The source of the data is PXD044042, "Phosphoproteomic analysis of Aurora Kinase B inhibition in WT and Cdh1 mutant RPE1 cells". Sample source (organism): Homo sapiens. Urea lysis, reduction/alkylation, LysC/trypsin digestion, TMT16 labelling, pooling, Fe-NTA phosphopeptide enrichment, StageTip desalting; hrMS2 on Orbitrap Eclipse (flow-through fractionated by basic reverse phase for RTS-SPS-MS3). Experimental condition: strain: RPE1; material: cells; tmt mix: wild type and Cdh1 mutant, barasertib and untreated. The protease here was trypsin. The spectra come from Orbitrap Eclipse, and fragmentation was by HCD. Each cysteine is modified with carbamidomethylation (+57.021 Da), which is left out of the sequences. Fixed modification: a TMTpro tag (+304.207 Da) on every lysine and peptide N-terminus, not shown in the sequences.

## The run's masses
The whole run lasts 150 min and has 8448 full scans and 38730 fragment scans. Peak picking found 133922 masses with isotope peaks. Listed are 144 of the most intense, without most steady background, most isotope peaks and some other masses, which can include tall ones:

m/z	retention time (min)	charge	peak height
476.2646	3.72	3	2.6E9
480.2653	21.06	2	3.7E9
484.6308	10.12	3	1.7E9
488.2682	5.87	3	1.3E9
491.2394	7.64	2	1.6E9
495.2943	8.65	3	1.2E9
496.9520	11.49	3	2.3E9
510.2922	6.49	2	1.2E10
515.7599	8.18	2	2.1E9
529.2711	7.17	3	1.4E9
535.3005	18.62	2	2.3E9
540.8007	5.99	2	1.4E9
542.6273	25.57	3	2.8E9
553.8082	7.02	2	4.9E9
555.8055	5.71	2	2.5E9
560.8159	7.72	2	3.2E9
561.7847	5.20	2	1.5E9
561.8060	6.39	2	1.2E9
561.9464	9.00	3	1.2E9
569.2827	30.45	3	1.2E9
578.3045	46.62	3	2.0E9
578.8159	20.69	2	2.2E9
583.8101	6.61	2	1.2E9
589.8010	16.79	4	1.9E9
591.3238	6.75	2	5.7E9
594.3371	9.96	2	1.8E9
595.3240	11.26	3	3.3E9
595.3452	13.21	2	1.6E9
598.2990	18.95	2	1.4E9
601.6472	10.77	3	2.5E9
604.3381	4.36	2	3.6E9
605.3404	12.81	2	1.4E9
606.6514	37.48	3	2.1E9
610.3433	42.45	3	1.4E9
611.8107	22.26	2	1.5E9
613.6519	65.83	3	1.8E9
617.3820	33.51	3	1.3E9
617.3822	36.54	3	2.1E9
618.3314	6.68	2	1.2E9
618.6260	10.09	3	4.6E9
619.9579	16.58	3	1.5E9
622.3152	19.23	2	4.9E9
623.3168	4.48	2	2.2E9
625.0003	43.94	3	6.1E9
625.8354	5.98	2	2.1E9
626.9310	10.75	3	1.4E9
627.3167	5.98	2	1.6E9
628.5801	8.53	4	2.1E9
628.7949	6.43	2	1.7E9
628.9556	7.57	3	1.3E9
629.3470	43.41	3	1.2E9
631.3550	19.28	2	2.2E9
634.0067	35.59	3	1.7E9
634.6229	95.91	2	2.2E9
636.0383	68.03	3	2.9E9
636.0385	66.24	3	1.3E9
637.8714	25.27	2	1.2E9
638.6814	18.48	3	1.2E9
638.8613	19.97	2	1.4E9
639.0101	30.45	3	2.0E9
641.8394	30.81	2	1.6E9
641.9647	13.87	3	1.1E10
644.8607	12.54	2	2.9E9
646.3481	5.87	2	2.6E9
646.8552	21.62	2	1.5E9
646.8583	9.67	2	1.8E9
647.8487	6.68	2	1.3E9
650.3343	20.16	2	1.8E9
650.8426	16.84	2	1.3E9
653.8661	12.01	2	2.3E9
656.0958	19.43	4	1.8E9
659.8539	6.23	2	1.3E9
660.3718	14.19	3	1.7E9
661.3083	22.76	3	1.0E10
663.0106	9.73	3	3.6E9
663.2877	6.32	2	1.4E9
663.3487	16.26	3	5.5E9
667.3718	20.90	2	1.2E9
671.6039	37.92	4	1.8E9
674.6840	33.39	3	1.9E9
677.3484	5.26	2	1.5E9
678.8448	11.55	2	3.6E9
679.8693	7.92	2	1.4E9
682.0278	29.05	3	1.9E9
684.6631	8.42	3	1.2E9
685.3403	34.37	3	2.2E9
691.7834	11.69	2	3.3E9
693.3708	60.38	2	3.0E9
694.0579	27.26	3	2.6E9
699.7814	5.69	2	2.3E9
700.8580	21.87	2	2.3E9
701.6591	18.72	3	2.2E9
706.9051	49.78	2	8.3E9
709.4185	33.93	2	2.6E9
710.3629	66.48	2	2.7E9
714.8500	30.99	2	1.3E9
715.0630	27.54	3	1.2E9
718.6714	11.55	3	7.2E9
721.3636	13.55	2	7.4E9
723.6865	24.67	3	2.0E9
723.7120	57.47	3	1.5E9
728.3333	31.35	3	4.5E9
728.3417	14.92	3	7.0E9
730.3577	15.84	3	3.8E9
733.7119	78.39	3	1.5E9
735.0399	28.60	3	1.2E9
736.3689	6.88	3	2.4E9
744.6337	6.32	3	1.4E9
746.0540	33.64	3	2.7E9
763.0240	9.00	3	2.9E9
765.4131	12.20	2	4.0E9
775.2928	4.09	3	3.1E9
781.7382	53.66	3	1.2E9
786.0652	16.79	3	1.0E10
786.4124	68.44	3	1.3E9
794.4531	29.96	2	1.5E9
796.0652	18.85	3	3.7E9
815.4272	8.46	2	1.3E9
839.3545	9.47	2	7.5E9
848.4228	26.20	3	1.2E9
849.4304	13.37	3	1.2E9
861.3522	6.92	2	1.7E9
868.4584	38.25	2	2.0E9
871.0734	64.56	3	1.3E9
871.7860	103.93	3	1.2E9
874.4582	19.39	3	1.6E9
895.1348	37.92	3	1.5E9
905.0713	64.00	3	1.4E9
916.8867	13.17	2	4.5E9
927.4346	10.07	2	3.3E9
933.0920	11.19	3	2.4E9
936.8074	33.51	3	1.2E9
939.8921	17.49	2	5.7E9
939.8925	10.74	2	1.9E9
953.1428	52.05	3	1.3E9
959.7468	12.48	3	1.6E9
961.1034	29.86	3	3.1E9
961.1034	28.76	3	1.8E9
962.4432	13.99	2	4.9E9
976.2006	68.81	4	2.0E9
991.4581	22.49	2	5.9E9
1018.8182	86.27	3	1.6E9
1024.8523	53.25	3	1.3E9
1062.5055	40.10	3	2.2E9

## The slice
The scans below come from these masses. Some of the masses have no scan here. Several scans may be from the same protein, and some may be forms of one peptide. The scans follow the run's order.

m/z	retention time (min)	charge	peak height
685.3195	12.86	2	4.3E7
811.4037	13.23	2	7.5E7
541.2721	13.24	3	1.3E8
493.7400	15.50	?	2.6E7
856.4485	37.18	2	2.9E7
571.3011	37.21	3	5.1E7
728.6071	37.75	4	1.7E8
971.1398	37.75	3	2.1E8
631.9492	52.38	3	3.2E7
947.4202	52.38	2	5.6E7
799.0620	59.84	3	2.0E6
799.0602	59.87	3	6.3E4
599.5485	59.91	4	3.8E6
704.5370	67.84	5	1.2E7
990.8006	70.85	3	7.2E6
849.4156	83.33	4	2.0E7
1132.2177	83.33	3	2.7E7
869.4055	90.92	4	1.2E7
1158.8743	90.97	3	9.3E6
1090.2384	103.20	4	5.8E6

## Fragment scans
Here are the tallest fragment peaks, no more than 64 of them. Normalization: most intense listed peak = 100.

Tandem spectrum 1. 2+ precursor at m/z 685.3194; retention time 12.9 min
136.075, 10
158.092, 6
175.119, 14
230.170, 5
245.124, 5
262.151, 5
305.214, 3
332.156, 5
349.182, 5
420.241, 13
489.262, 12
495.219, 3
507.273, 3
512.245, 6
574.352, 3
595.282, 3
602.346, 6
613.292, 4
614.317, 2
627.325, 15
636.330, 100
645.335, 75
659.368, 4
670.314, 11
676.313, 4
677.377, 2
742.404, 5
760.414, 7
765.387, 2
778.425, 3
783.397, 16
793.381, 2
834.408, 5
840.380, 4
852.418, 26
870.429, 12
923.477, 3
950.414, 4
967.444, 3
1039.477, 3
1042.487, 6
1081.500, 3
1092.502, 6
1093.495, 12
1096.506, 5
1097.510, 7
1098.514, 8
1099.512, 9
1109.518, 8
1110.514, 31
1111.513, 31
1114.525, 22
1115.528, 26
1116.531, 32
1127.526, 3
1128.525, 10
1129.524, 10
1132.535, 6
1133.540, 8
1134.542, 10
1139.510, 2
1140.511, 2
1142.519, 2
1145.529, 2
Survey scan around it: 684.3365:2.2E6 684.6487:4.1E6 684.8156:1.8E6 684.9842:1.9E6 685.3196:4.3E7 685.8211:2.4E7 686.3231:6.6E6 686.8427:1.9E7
Interpretation: DS(ph)LGTYSSR
ID confidence: 99%
From: 182 kDa tankyrase-1-binding protein (TNKS1BP1, Q9C0C2)
Interpreted peaks:
* 175.119 = y1
* 262.151 = y2
* 349.182 = y3
* 512.245 = y4
* 613.292 = y5
* 670.314 = y6
* 783.397 = y7
* 420.241 = b1
* 158.092 = y1-NH3
* 245.124 = y2-NH3
* 332.156 = y3-NH3
* 495.219 = y4-NH3
* 595.282 = y5-H2O
* 765.387 = y7-H2O
* 852.418 = y8-H3PO4
* 489.262 = b2-H3PO4
* 602.346 = b3-H3PO4
* 659.368 = b4-H3PO4
* 760.414 = b5-H3PO4
* 840.380 = b5-H2O
* 923.477 = b6-H3PO4
* 636.330 = precursor-H3PO4^2
* 676.313 = precursor-H2O^2
* 136.075 = imm Y
* 305.214 = tag ion

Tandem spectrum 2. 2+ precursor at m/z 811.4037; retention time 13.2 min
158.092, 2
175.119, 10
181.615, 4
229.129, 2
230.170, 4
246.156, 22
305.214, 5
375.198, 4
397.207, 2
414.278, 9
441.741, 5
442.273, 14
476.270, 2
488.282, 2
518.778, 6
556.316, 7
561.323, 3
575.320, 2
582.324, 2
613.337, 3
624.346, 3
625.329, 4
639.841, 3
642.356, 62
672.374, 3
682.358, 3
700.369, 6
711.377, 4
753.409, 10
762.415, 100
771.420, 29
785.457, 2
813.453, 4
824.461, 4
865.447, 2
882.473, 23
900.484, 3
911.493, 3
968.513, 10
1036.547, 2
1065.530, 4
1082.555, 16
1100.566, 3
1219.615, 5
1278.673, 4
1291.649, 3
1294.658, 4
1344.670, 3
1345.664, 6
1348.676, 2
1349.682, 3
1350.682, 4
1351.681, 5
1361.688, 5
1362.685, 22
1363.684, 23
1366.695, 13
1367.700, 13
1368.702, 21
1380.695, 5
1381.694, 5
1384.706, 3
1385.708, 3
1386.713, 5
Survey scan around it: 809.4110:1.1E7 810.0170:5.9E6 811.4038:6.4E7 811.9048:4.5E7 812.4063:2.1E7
Interpretation: HNGSLS(ph)PGLEAR
ID confidence: 99%
From: 182 kDa tankyrase-1-binding protein (TNKS1BP1, Q9C0C2)
Interpreted peaks:
* 175.119 = y1
* 246.156 = y2
* 375.198 = y3
* 488.282 = y4
* 642.356 = y6
* 442.273 = b1
* 556.316 = b2
* 613.337 = b3
* 700.369 = b4
* 813.453 = b5
* 158.092 = y1-NH3
* 229.129 = y2-NH3
* 624.346 = y6-H2O
* 625.329 = y6-NH3
* 711.377 = y7-H3PO4
* 824.461 = y8-H3PO4
* 911.493 = y9-H3PO4
* 968.513 = y10-H3PO4
* 1082.555 = y11-H3PO4
* 682.358 = b4-H2O
* 882.473 = b6-H3PO4
* 441.741 = b6-H3PO4^2
* 1036.547 = b8-H3PO4
* 518.778 = b8-H3PO4^2
* 575.320 = b9-H3PO4^2
* 1278.673 = b10-H3PO4
* 639.841 = b10-H3PO4^2
* 414.278 = a1
* 672.374 = a4
* 785.457 = a5
* 762.415 = precursor-H3PO4^2
* 397.207 = internal PGLE
* 305.214 = tag ion

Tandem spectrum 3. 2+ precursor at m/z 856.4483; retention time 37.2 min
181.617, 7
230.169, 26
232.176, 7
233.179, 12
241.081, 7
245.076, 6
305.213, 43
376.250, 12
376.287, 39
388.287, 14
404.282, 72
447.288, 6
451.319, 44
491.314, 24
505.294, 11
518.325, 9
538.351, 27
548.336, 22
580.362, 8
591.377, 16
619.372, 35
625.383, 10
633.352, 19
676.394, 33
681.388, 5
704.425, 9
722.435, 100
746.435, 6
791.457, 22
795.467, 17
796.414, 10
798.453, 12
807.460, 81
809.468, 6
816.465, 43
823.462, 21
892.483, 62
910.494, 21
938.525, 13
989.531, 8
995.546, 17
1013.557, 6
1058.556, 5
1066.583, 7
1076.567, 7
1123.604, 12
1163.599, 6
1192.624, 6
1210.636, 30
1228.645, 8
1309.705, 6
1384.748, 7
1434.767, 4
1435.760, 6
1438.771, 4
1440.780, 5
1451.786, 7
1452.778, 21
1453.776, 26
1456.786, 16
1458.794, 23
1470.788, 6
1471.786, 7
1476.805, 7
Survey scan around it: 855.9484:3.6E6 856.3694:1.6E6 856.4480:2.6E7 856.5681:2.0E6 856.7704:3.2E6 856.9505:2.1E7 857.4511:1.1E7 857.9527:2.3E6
Interpretation: VSGAGFS(ph)PSSK
ID confidence: 99%
From: 182 kDa tankyrase-1-binding protein (TNKS1BP1, Q9C0C2)
Interpreted peaks:
* 451.319 = y1
* 538.351 = y2
* 625.383 = y3
* 722.435 = y4
* 404.282 = b1
* 491.314 = b2
* 548.336 = b3
* 619.372 = b4
* 676.394 = b5
* 823.462 = b6
* 704.425 = y4-H2O
* 791.457 = y5-H3PO4
* 938.525 = y6-H3PO4
* 995.546 = y7-H3PO4
* 1066.583 = y8-H3PO4
* 1123.604 = y9-H3PO4
* 1210.636 = y10-H3PO4
* 892.483 = b7-H3PO4
* 989.531 = b8-H3PO4
* 1076.567 = b9-H3PO4
* 1163.599 = b10-H3PO4
* 376.287 = a1
* 591.377 = a4
* 795.467 = a6
* 807.460 = precursor-H3PO4^2
* 305.213 = tag ion

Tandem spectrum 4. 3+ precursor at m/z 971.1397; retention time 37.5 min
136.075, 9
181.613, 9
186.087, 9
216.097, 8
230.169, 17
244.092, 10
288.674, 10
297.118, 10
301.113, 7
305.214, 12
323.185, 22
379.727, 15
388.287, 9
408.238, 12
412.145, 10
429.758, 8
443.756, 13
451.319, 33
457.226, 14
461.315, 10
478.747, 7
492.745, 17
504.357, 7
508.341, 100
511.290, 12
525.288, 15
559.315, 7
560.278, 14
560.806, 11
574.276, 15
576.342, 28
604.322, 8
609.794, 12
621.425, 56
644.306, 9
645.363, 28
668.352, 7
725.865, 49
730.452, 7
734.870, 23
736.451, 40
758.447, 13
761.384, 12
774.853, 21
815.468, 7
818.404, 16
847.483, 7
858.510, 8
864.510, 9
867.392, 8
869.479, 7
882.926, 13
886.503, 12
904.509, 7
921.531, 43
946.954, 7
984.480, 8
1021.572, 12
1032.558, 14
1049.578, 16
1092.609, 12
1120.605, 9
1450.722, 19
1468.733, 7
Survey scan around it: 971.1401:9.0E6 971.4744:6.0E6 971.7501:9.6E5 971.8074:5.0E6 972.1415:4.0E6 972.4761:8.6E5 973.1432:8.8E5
Interpretation: RDS(ph)LGAYASQDANEQGQDLGK
ID confidence: 99%
From: 182 kDa tankyrase-1-binding protein (TNKS1BP1, Q9C0C2)
Interpreted peaks:
* 451.319 = y1
* 508.341 = y2
* 621.425 = y3
* 736.451 = y4
* 864.510 = y5
* 921.531 = y6
* 461.315 = b1
* 576.342 = b2
* 288.674 = b2^2
* 457.226 = b5^2
* 984.480 = b6
* 492.745 = b6^2
* 574.276 = b7^2
* 609.794 = b8^2
* 774.853 = b11^2
* 867.392 = b13^2
* 847.483 = y5-NH3
* 904.509 = y6-NH3
* 1032.558 = y7-NH3
* 559.315 = b2-NH3
* 645.363 = b3-H3PO4
* 323.185 = b3-H3PO4^2
* 758.447 = b4-H3PO4
* 379.727 = b4-H3PO4^2
* 815.468 = b5-H3PO4
* 408.238 = b5-H3PO4^2
* 886.503 = b6-H3PO4
* 443.756 = b6-H3PO4^2
* 525.288 = b7-H3PO4^2
* 1120.605 = b8-H3PO4
* 560.806 = b8-H3PO4^2
* 604.322 = b9-H3PO4^2
* 644.306 = b9-H2O^2
* 668.352 = b10-H3PO4^2
* 1450.722 = b11-H3PO4
* 725.865 = b11-H3PO4^2
* 761.384 = b12-H3PO4^2
* 818.404 = b13-H3PO4^2
* 946.954 = b15-H3PO4^2
* 186.087 = internal AN
* 216.097 = internal SQ
* 244.092 = internal QD
* 301.113 = internal DAN
* 136.075 = imm Y
* 305.214 = tag ion

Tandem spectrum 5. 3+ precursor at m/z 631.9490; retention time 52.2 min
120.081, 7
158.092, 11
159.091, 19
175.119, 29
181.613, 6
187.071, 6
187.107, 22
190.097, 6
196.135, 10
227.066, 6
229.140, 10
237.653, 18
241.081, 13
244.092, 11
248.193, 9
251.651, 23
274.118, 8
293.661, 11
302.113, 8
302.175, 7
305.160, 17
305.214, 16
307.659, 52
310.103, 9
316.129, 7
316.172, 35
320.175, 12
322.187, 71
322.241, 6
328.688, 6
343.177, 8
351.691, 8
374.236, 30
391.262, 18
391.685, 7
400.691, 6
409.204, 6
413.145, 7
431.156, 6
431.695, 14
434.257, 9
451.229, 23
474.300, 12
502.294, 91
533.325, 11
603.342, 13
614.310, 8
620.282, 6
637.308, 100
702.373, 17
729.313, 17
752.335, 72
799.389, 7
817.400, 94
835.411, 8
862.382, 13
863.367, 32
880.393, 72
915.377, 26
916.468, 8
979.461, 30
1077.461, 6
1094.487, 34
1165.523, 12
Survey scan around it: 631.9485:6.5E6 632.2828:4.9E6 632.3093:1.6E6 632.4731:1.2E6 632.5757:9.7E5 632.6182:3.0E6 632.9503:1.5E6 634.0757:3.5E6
Interpretation: S(ph)QEADVQDWEFR
ID confidence: 99%
From: 182 kDa tankyrase-1-binding protein (TNKS1BP1, Q9C0C2)
Interpreted peaks:
* 175.119 = y1
* 322.187 = y2
* 451.229 = y3
* 637.308 = y4
* 752.335 = y5
* 880.393 = y6
* 979.461 = y7
* 1094.487 = y8
* 1165.523 = y9
* 729.313 = b3
* 915.377 = b5
* 158.092 = y1-NH3
* 305.160 = y2-NH3
* 620.282 = y4-NH3
* 862.382 = y6-H2O
* 863.367 = y6-NH3
* 431.695 = y6-H2O^2
* 1077.461 = y8-NH3
* 502.294 = b2-H3PO4
* 702.373 = b4-H3PO4
* 817.400 = b5-H3PO4
* 916.468 = b6-H3PO4
* 187.071 = internal AD
* 244.092 = internal QD
* 274.118 = internal DW-CO
* 302.113 = internal DW
* 316.129 = internal WE
* 413.145 = internal DWE-H2O
* 431.156 = internal DWE
* 120.081 = imm F
* 159.091 = imm W
* 305.214 = tag ion

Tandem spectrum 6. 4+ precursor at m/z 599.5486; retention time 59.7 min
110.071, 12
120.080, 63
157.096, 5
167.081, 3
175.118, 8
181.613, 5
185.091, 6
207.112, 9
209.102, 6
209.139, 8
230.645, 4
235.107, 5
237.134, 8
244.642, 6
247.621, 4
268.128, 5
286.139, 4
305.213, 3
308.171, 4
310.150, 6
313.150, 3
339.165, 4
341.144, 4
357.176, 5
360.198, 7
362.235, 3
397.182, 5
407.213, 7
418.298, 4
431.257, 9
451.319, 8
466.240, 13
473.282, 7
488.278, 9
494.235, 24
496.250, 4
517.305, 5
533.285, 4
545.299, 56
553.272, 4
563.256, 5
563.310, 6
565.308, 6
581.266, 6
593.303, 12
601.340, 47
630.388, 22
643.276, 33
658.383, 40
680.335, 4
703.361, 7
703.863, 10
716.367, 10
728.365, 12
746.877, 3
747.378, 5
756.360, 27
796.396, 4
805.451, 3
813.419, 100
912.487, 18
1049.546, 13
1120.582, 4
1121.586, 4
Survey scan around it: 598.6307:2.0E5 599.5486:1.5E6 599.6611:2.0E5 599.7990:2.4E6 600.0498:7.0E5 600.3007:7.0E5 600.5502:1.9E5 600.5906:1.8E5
Interpretation: GS(ph)GGLFSPSTAHVPDGALGQR
ID confidence: 99%
From: 182 kDa tankyrase-1-binding protein (TNKS1BP1, Q9C0C2)
Interpreted peaks:
* 175.118 = y1
* 360.198 = y3
* 473.282 = y4
* 601.340 = y6
* 716.367 = y7
* 813.419 = y8
* 407.213 = y8^2
* 912.487 = y9
* 1049.546 = y10
* 1120.582 = y11
* 703.361 = y14^2
* 746.877 = y15^2
* 362.235 = b1
* 643.276 = b4
* 756.360 = b5
* 796.396 = y8-NH3
* 431.257 = b2-H3PO4
* 488.278 = b3-H3PO4
* 545.299 = b4-H3PO4
* 658.383 = b5-H3PO4
* 805.451 = b6-H3PO4
* 728.365 = a5
* 157.096 = internal SP-CO
* 167.081 = internal SP-H2O
* 185.091 = internal SP
* 207.112 = internal FS-CO
* 209.102 = internal AH
* 209.139 = internal HV-CO
* 235.107 = internal FS
* 237.134 = internal HV
* 268.128 = internal PST-H2O
* 286.139 = internal PST
* 308.171 = internal AHV
* 310.150 = internal TAH
* 341.144 = internal PDGA
* 357.176 = internal PSTA
* 397.182 = internal STAH
* 494.235 = internal PSTAH
* 593.303 = internal PSTAHV
* 110.071 = imm H
* 120.080 = imm F
* 305.213 = tag ion
* 703.863 = y14^2 13C
* 747.378 = y15^2 13C
* 1121.586 = y11 13C

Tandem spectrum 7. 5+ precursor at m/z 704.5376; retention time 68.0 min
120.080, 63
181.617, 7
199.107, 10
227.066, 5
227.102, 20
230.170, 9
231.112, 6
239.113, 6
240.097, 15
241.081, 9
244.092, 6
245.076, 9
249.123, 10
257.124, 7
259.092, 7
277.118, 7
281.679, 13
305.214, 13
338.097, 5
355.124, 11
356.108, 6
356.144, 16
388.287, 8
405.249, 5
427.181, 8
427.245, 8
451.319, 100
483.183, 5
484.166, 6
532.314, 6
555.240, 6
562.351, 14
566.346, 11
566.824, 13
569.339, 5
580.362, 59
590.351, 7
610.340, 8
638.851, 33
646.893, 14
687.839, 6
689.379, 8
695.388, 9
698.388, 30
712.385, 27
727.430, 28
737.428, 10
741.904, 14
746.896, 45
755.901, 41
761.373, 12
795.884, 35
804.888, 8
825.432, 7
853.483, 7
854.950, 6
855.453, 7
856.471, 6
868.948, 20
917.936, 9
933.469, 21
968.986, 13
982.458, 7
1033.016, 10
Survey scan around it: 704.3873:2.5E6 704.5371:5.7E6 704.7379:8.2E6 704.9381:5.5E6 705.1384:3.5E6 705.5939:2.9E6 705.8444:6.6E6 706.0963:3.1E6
Interpretation: SFGTRPLS(ph)SGFSPEEAQQQDEEFEK
ID confidence: 90%
Lower-ranked matches: SFGTRPLSS(ph)GFSPEEAQQQDEEFEK (prob. 5%)
From: 182 kDa tankyrase-1-binding protein (TNKS1BP1, Q9C0C2)
Interpreted peaks under the best match:
* 451.319 = y1
* 580.362 = y2
* 727.430 = y3
* 856.471 = y4
* 853.483 = b5
* 427.245 = b5^2
* 532.314 = b7^2
* 687.839 = b10^2
* 761.373 = b11^2
* 804.888 = b12^2
* 917.936 = b14^2
* 982.458 = b15^2
* 562.351 = y2-H2O
* 281.679 = y2-H2O^2
* 566.824 = b8-H3PO4^2
* 610.340 = b9-H3PO4^2
* 638.851 = b10-H3PO4^2
* 712.385 = b11-H3PO4^2
* 755.901 = b12-H3PO4^2
* 795.884 = b12-H2O^2
* 868.948 = b14-H3PO4^2
* 933.469 = b15-H3PO4^2
* 968.986 = b16-H3PO4^2
* 1033.016 = b17-H3PO4^2
* 199.107 = internal PE-CO
* 227.066 = internal DE-H2O
* 227.102 = internal PE
* 241.081 = internal EE-H2O
* 244.092 = internal QD
* 245.076 = internal DE
* 249.123 = internal EF-CO
* 257.124 = internal QQ
* 259.092 = internal EE
* 277.118 = internal EF
* 356.144 = internal PEE
* 427.181 = internal PEEA
* 555.240 = internal PEEAQ
* 120.080 = imm F
* 305.214 = tag ion

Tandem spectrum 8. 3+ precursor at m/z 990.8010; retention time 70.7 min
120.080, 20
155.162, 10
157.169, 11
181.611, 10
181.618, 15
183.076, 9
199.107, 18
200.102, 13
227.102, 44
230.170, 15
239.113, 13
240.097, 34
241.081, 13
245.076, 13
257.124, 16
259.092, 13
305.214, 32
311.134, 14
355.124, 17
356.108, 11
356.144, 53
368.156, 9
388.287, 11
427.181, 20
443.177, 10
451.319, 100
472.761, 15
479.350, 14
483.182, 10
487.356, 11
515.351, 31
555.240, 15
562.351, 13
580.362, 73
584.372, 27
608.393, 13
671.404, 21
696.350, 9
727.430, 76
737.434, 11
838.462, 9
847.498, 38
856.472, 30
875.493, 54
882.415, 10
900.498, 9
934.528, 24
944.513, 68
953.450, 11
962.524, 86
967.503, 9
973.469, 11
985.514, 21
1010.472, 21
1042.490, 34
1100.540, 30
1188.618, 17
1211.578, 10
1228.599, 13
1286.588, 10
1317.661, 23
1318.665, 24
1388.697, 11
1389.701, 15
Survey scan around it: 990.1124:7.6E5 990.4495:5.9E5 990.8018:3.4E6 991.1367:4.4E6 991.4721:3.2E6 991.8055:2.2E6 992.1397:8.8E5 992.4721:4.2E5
Against scan 7, the neutral mass is about 548.27 Da lighter. Shared peaks include scan 7's y1, y2, y3 and y4.
Interpretation: PLS(ph)SGFSPEEAQQQDEEFEK
ID confidence: 75%
Lower-ranked matches: PLSS(ph)GFSPEEAQQQDEEFEK (prob. 20%)
From: 182 kDa tankyrase-1-binding protein (TNKS1BP1, Q9C0C2)
Interpreted peaks under the best match:
* 451.319 = y1
* 580.362 = y2
* 727.430 = y3
* 856.472 = y4
* 985.514 = y5
* 1100.540 = y6
* 1228.599 = y7
* 515.351 = b2
* 973.469 = b6
* 1286.588 = b9
* 562.351 = y2-H2O
* 838.462 = y4-H2O
* 967.503 = y5-H2O
* 1211.578 = y7-NH3
* 584.372 = b3-H3PO4
* 671.404 = b4-H3PO4
* 875.493 = b6-H3PO4
* 962.524 = b7-H3PO4
* 1042.490 = b7-H2O
* 1188.618 = b9-H3PO4
* 1317.661 = b10-H3PO4
* 1388.697 = b11-H3PO4
* 487.356 = a2
* 199.107 = internal PE-CO
* 200.102 = internal AQ
* 227.102 = internal PE
* 241.081 = internal EE-H2O
* 245.076 = internal DE
* 257.124 = internal QQ
* 259.092 = internal EE
* 356.144 = internal PEE
* 427.181 = internal PEEA
* 443.177 = internal SPEE
* 555.240 = internal PEEAQ
* 120.080 = imm F
* 305.214 = tag ion
* 1318.665 = b10-H3PO4 13C
* 1389.701 = b11-H3PO4 13C

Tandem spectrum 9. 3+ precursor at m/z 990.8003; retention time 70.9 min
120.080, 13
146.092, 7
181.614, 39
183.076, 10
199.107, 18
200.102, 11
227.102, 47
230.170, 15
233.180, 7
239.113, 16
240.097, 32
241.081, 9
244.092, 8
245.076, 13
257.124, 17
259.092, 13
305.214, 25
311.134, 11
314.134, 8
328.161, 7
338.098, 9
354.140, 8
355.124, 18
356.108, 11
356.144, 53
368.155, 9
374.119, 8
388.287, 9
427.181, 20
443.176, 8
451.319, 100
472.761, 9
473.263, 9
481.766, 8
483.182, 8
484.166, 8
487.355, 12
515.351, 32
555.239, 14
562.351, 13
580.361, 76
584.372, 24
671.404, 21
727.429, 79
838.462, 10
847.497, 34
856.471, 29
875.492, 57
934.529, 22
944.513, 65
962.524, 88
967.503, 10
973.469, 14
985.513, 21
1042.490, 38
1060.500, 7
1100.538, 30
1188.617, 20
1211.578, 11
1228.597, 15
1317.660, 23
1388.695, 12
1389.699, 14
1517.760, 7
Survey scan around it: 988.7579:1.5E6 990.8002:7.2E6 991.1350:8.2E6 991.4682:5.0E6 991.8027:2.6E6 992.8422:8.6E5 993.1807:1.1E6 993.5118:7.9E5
Relative to scan 7, this peptide measures about 548.27 Da lighter. Shared peaks include that scan's y1, y2, y3 and y4.
Interpretation: PLS(ph)SGFSPEEAQQQDEEFEK
ID confidence: 75%
Lower-ranked matches: PLSS(ph)GFSPEEAQQQDEEFEK (prob. 20%)
From: 182 kDa tankyrase-1-binding protein (TNKS1BP1, Q9C0C2)
Interpreted peaks under the best match:
* 451.319 = y1
* 580.361 = y2
* 727.429 = y3
* 856.471 = y4
* 985.513 = y5
* 1100.538 = y6
* 1228.597 = y7
* 515.351 = b2
* 973.469 = b6
* 1060.500 = b7
* 562.351 = y2-H2O
* 838.462 = y4-H2O
* 967.503 = y5-H2O
* 1211.578 = y7-NH3
* 584.372 = b3-H3PO4
* 671.404 = b4-H3PO4
* 875.492 = b6-H3PO4
* 962.524 = b7-H3PO4
* 1042.490 = b7-H2O
* 1188.617 = b9-H3PO4
* 1317.660 = b10-H3PO4
* 1388.695 = b11-H3PO4
* 487.355 = a2
* 199.107 = internal PE-CO
* 200.102 = internal AQ
* 227.102 = internal PE
* 241.081 = internal EE-H2O
* 244.092 = internal QD
* 245.076 = internal DE
* 257.124 = internal QQ
* 259.092 = internal EE
* 314.134 = internal SPE
* 328.161 = internal AQQ
* 356.108 = internal DEE-H2O
* 356.144 = internal PEE
* 374.119 = internal DEE
* 427.181 = internal PEEA
* 443.176 = internal SPEE
* 555.239 = internal PEEAQ
* 120.080 = imm F
* 305.214 = tag ion
* 1389.699 = b11-H3PO4 13C

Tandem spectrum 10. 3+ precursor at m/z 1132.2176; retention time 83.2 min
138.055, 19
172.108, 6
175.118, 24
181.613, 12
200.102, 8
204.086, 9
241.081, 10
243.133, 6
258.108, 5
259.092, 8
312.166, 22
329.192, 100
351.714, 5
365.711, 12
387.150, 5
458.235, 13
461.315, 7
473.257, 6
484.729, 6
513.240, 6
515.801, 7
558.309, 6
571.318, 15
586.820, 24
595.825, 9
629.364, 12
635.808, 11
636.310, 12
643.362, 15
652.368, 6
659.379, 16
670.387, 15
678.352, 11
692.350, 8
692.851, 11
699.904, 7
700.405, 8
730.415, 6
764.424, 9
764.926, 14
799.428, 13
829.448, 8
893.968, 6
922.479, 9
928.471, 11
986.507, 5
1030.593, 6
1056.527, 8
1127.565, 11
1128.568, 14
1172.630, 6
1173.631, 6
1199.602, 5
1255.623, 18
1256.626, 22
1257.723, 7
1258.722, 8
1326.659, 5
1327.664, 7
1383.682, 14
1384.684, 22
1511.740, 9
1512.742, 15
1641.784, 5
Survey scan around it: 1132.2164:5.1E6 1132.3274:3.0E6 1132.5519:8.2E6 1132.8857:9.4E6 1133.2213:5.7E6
Interpretation: RES(ph)AASGLGGLLEEEGAGAGAAQEEVLEPGR
ID confidence: 95%
From: 182 kDa tankyrase-1-binding protein (TNKS1BP1, Q9C0C2)
Interpreted peaks:
* 175.118 = y1
* 329.192 = y3
* 458.235 = y4
* 571.318 = y5
* 670.387 = y6
* 799.428 = y7
* 928.471 = y8
* 1056.527 = y9
* 1127.565 = y10
* 1255.623 = y12
* 1326.659 = y13
* 1511.740 = y16
* 461.315 = b1
* 635.808 = b10^2
* 1383.682 = b11
* 692.350 = b11^2
* 312.166 = y3-NH3
* 659.379 = b3-H3PO4
* 730.415 = b4-H3PO4
* 365.711 = b4-H3PO4^2
* 484.729 = b6-H2O^2
* 473.257 = b7-H3PO4^2
* 513.240 = b7-H2O^2
* 558.309 = b9-H3PO4^2
* 1172.630 = b10-H3PO4
* 586.820 = b10-H3PO4^2
* 643.362 = b11-H3PO4^2
* 699.904 = b12-H3PO4^2
* 764.424 = b13-H3PO4^2
* 172.108 = internal AQ-CO
* 200.102 = internal AQ
* 241.081 = internal EE-H2O
* 243.133 = internal LE
* 258.108 = internal QE
* 259.092 = internal EE
* 387.150 = internal QEE
* 636.310 = b10^2 13C
* 692.851 = b11^2 13C
* 700.405 = b12-H3PO4^2 13C
* 764.926 = b13-H3PO4^2 13C
* 1128.568 = y10 13C
* 1173.631 = b10-H3PO4 13C
* 1256.626 = y12 13C
* 1327.664 = y13 13C
* 1384.684 = b11 13C
* 1512.742 = y16 13C

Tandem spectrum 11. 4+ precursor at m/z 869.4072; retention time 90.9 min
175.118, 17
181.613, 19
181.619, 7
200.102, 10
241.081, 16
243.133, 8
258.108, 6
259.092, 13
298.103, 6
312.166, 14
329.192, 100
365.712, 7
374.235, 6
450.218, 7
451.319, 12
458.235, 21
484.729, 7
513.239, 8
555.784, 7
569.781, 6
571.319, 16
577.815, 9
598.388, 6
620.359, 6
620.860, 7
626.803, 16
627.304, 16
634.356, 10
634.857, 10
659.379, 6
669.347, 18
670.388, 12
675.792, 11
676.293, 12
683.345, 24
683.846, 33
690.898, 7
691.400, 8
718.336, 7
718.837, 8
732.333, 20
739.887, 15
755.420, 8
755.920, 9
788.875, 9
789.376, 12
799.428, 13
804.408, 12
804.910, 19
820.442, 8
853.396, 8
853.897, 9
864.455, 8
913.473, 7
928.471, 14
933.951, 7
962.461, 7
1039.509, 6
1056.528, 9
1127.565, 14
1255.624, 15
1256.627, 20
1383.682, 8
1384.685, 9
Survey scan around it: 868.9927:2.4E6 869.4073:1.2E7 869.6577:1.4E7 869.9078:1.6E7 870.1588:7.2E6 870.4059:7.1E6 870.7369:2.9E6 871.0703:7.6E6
Compared with scan 10, the neutral mass is about 79.97 Da heavier. The peaks in common include scan 10's y4, y5, y6, y7, y8, y9, y10 and y12. Moved by the same mass, divided by the ion's charge: that scan's b10^2 to 675.792, b11^2 to 732.333.
Interpretation: RES(ph)AAS(ph)GLGGLLEEEGAGAGAAQEEVLEPGR
ID confidence: 99%
From: 182 kDa tankyrase-1-binding protein (TNKS1BP1, Q9C0C2)
Interpreted peaks:
* 175.118 = y1
* 329.192 = y3
* 458.235 = y4
* 571.319 = y5
* 670.388 = y6
* 799.428 = y7
* 928.471 = y8
* 1056.528 = y9
* 1127.565 = y10
* 1255.624 = y12
* 1383.682 = y14
* 450.218 = b5^2
* 675.792 = b10^2
* 732.333 = b11^2
* 788.875 = b12^2
* 853.396 = b13^2
* 312.166 = y3-NH3
* 1039.509 = y9-NH3
* 659.379 = b3-H3PO4
* 365.712 = b4-H3PO4^2
* 484.729 = b6-H3PO4^2
* 513.239 = b7-H3PO4^2
* 569.781 = b8-H3PO4^2
* 626.803 = b10-H3PO4^2
* 683.345 = b11-H3PO4^2
* 739.887 = b12-H3PO4^2
* 804.408 = b13-H3PO4^2
* 200.102 = internal AQ
* 241.081 = internal EE-H2O
* 243.133 = internal LE
* 258.108 = internal QE
* 259.092 = internal EE
* 627.304 = b10-H3PO4^2 13C
* 676.293 = b10^2 13C
* 683.846 = b11-H3PO4^2 13C
* 789.376 = b12^2 13C
* 804.910 = b13-H3PO4^2 13C
* 853.897 = b13^2 13C
* 1256.627 = y12 13C
* 1384.685 = y14 13C

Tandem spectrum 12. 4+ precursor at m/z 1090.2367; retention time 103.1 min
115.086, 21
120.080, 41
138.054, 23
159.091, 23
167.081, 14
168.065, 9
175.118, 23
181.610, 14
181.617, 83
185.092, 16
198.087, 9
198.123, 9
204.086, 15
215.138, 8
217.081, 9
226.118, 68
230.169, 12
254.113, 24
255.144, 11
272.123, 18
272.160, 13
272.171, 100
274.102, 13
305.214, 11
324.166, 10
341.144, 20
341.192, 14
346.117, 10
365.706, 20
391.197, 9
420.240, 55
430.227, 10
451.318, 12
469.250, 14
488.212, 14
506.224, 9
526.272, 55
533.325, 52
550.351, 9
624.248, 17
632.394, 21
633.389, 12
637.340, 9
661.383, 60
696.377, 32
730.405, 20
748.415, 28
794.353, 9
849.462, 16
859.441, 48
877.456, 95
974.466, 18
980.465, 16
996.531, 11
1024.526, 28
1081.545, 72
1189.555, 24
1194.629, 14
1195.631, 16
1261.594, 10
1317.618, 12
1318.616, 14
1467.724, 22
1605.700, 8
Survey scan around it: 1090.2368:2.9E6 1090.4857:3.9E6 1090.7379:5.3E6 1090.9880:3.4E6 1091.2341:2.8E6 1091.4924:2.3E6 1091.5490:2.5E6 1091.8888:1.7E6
Interpretation: DLQSEFGITGDPQPSSFSPSSWCQGASQDYGLGGAS(ph)PR
ID confidence: 99%
From: 182 kDa tankyrase-1-binding protein (TNKS1BP1, Q9C0C2)
Interpreted peaks:
* 175.118 = y1
* 272.171 = y2
* 624.248 = y6
* 794.353 = y8
* 420.240 = b1
* 533.325 = b2
* 661.383 = b3
* 748.415 = b4
* 877.456 = b5
* 1024.526 = b6
* 1081.545 = b7
* 1194.629 = b8
* 1467.724 = b11
* 255.144 = y2-NH3
* 341.192 = y3-H3PO4
* 469.250 = y5-H3PO4
* 526.272 = y6-H3PO4
* 696.377 = y8-H3PO4
* 430.227 = y9-H3PO4^2
* 974.466 = y10-H3PO4
* 1189.555 = y12-H3PO4
* 1317.618 = y14-H3PO4
* 1605.700 = y16-H3PO4
* 730.405 = b4-H2O
* 859.441 = b5-H2O
* 633.389 = a3
* 849.462 = a5
* 996.531 = a6
* 167.081 = internal PS-H2O
* 185.092 = internal PS
* 198.123 = internal PQ-CO
* 215.138 = internal IT
* 217.081 = internal SE
* 226.118 = internal PQ
* 254.113 = internal PSS-H2O
* 272.123 = internal PSS
* 272.160 = internal GIT
* 274.102 = internal TGD
* 341.144 = internal DPQ
* 346.117 = internal CQG
* 391.197 = internal YGLG
* 506.224 = internal PSSFS
* 120.080 = imm F
* 159.091 = imm W
* 305.214 = tag ion
* 1195.631 = b8 13C
* 1318.616 = y14-H3PO4 13C

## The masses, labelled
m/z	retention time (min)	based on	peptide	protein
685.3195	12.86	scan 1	DS(ph)LGTYSSR	TNKS1BP1
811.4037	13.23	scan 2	HNGSLS(ph)PGLEAR	TNKS1BP1
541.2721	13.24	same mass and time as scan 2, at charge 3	HNGSLS(ph)PGLEAR	TNKS1BP1
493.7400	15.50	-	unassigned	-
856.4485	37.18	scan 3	VSGAGFS(ph)PSSK	TNKS1BP1
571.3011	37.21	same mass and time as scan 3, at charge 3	VSGAGFS(ph)PSSK	TNKS1BP1
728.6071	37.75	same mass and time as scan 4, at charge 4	RDS(ph)LGAYASQDANEQGQDLGK	TNKS1BP1
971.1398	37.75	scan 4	RDS(ph)LGAYASQDANEQGQDLGK	TNKS1BP1
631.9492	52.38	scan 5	S(ph)QEADVQDWEFR	TNKS1BP1
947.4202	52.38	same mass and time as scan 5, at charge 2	S(ph)QEADVQDWEFR	TNKS1BP1
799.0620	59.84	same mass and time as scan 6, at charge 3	GS(ph)GGLFSPSTAHVPDGALGQR	TNKS1BP1
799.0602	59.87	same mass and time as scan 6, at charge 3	GS(ph)GGLFSPSTAHVPDGALGQR	TNKS1BP1
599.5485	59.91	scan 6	GS(ph)GGLFSPSTAHVPDGALGQR	TNKS1BP1
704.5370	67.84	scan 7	SFGTRPLS(ph)SGFSPEEAQQQDEEFEK (site uncertain)	TNKS1BP1
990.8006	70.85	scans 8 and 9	PLS(ph)SGFSPEEAQQQDEEFEK (site uncertain)	TNKS1BP1
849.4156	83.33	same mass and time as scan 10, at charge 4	RES(ph)AASGLGGLLEEEGAGAGAAQEEVLEPGR	TNKS1BP1
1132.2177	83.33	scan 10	RES(ph)AASGLGGLLEEEGAGAGAAQEEVLEPGR	TNKS1BP1
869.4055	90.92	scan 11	RES(ph)AAS(ph)GLGGLLEEEGAGAGAAQEEVLEPGR	TNKS1BP1
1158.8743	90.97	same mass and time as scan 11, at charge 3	RES(ph)AAS(ph)GLGGLLEEEGAGAGAAQEEVLEPGR	TNKS1BP1
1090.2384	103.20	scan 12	DLQSEFGITGDPQPSSFSPSSWCQGASQDYGLGGAS(ph)PR	TNKS1BP1

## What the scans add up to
- Scans 1, 2, 3, 4, 5, 6, 7, 8, 9, 10, 11 and 12: 10 peptides of 182 kDa tankyrase-1-binding protein (TNKS1BP1, Q9C0C2). These scans cover residues 727-764, 836-847, 871-879, 891-911, 976-1000, 1023-1043, 1132-1142, 1380-1391 and 1471-1501 of its 1729 residues.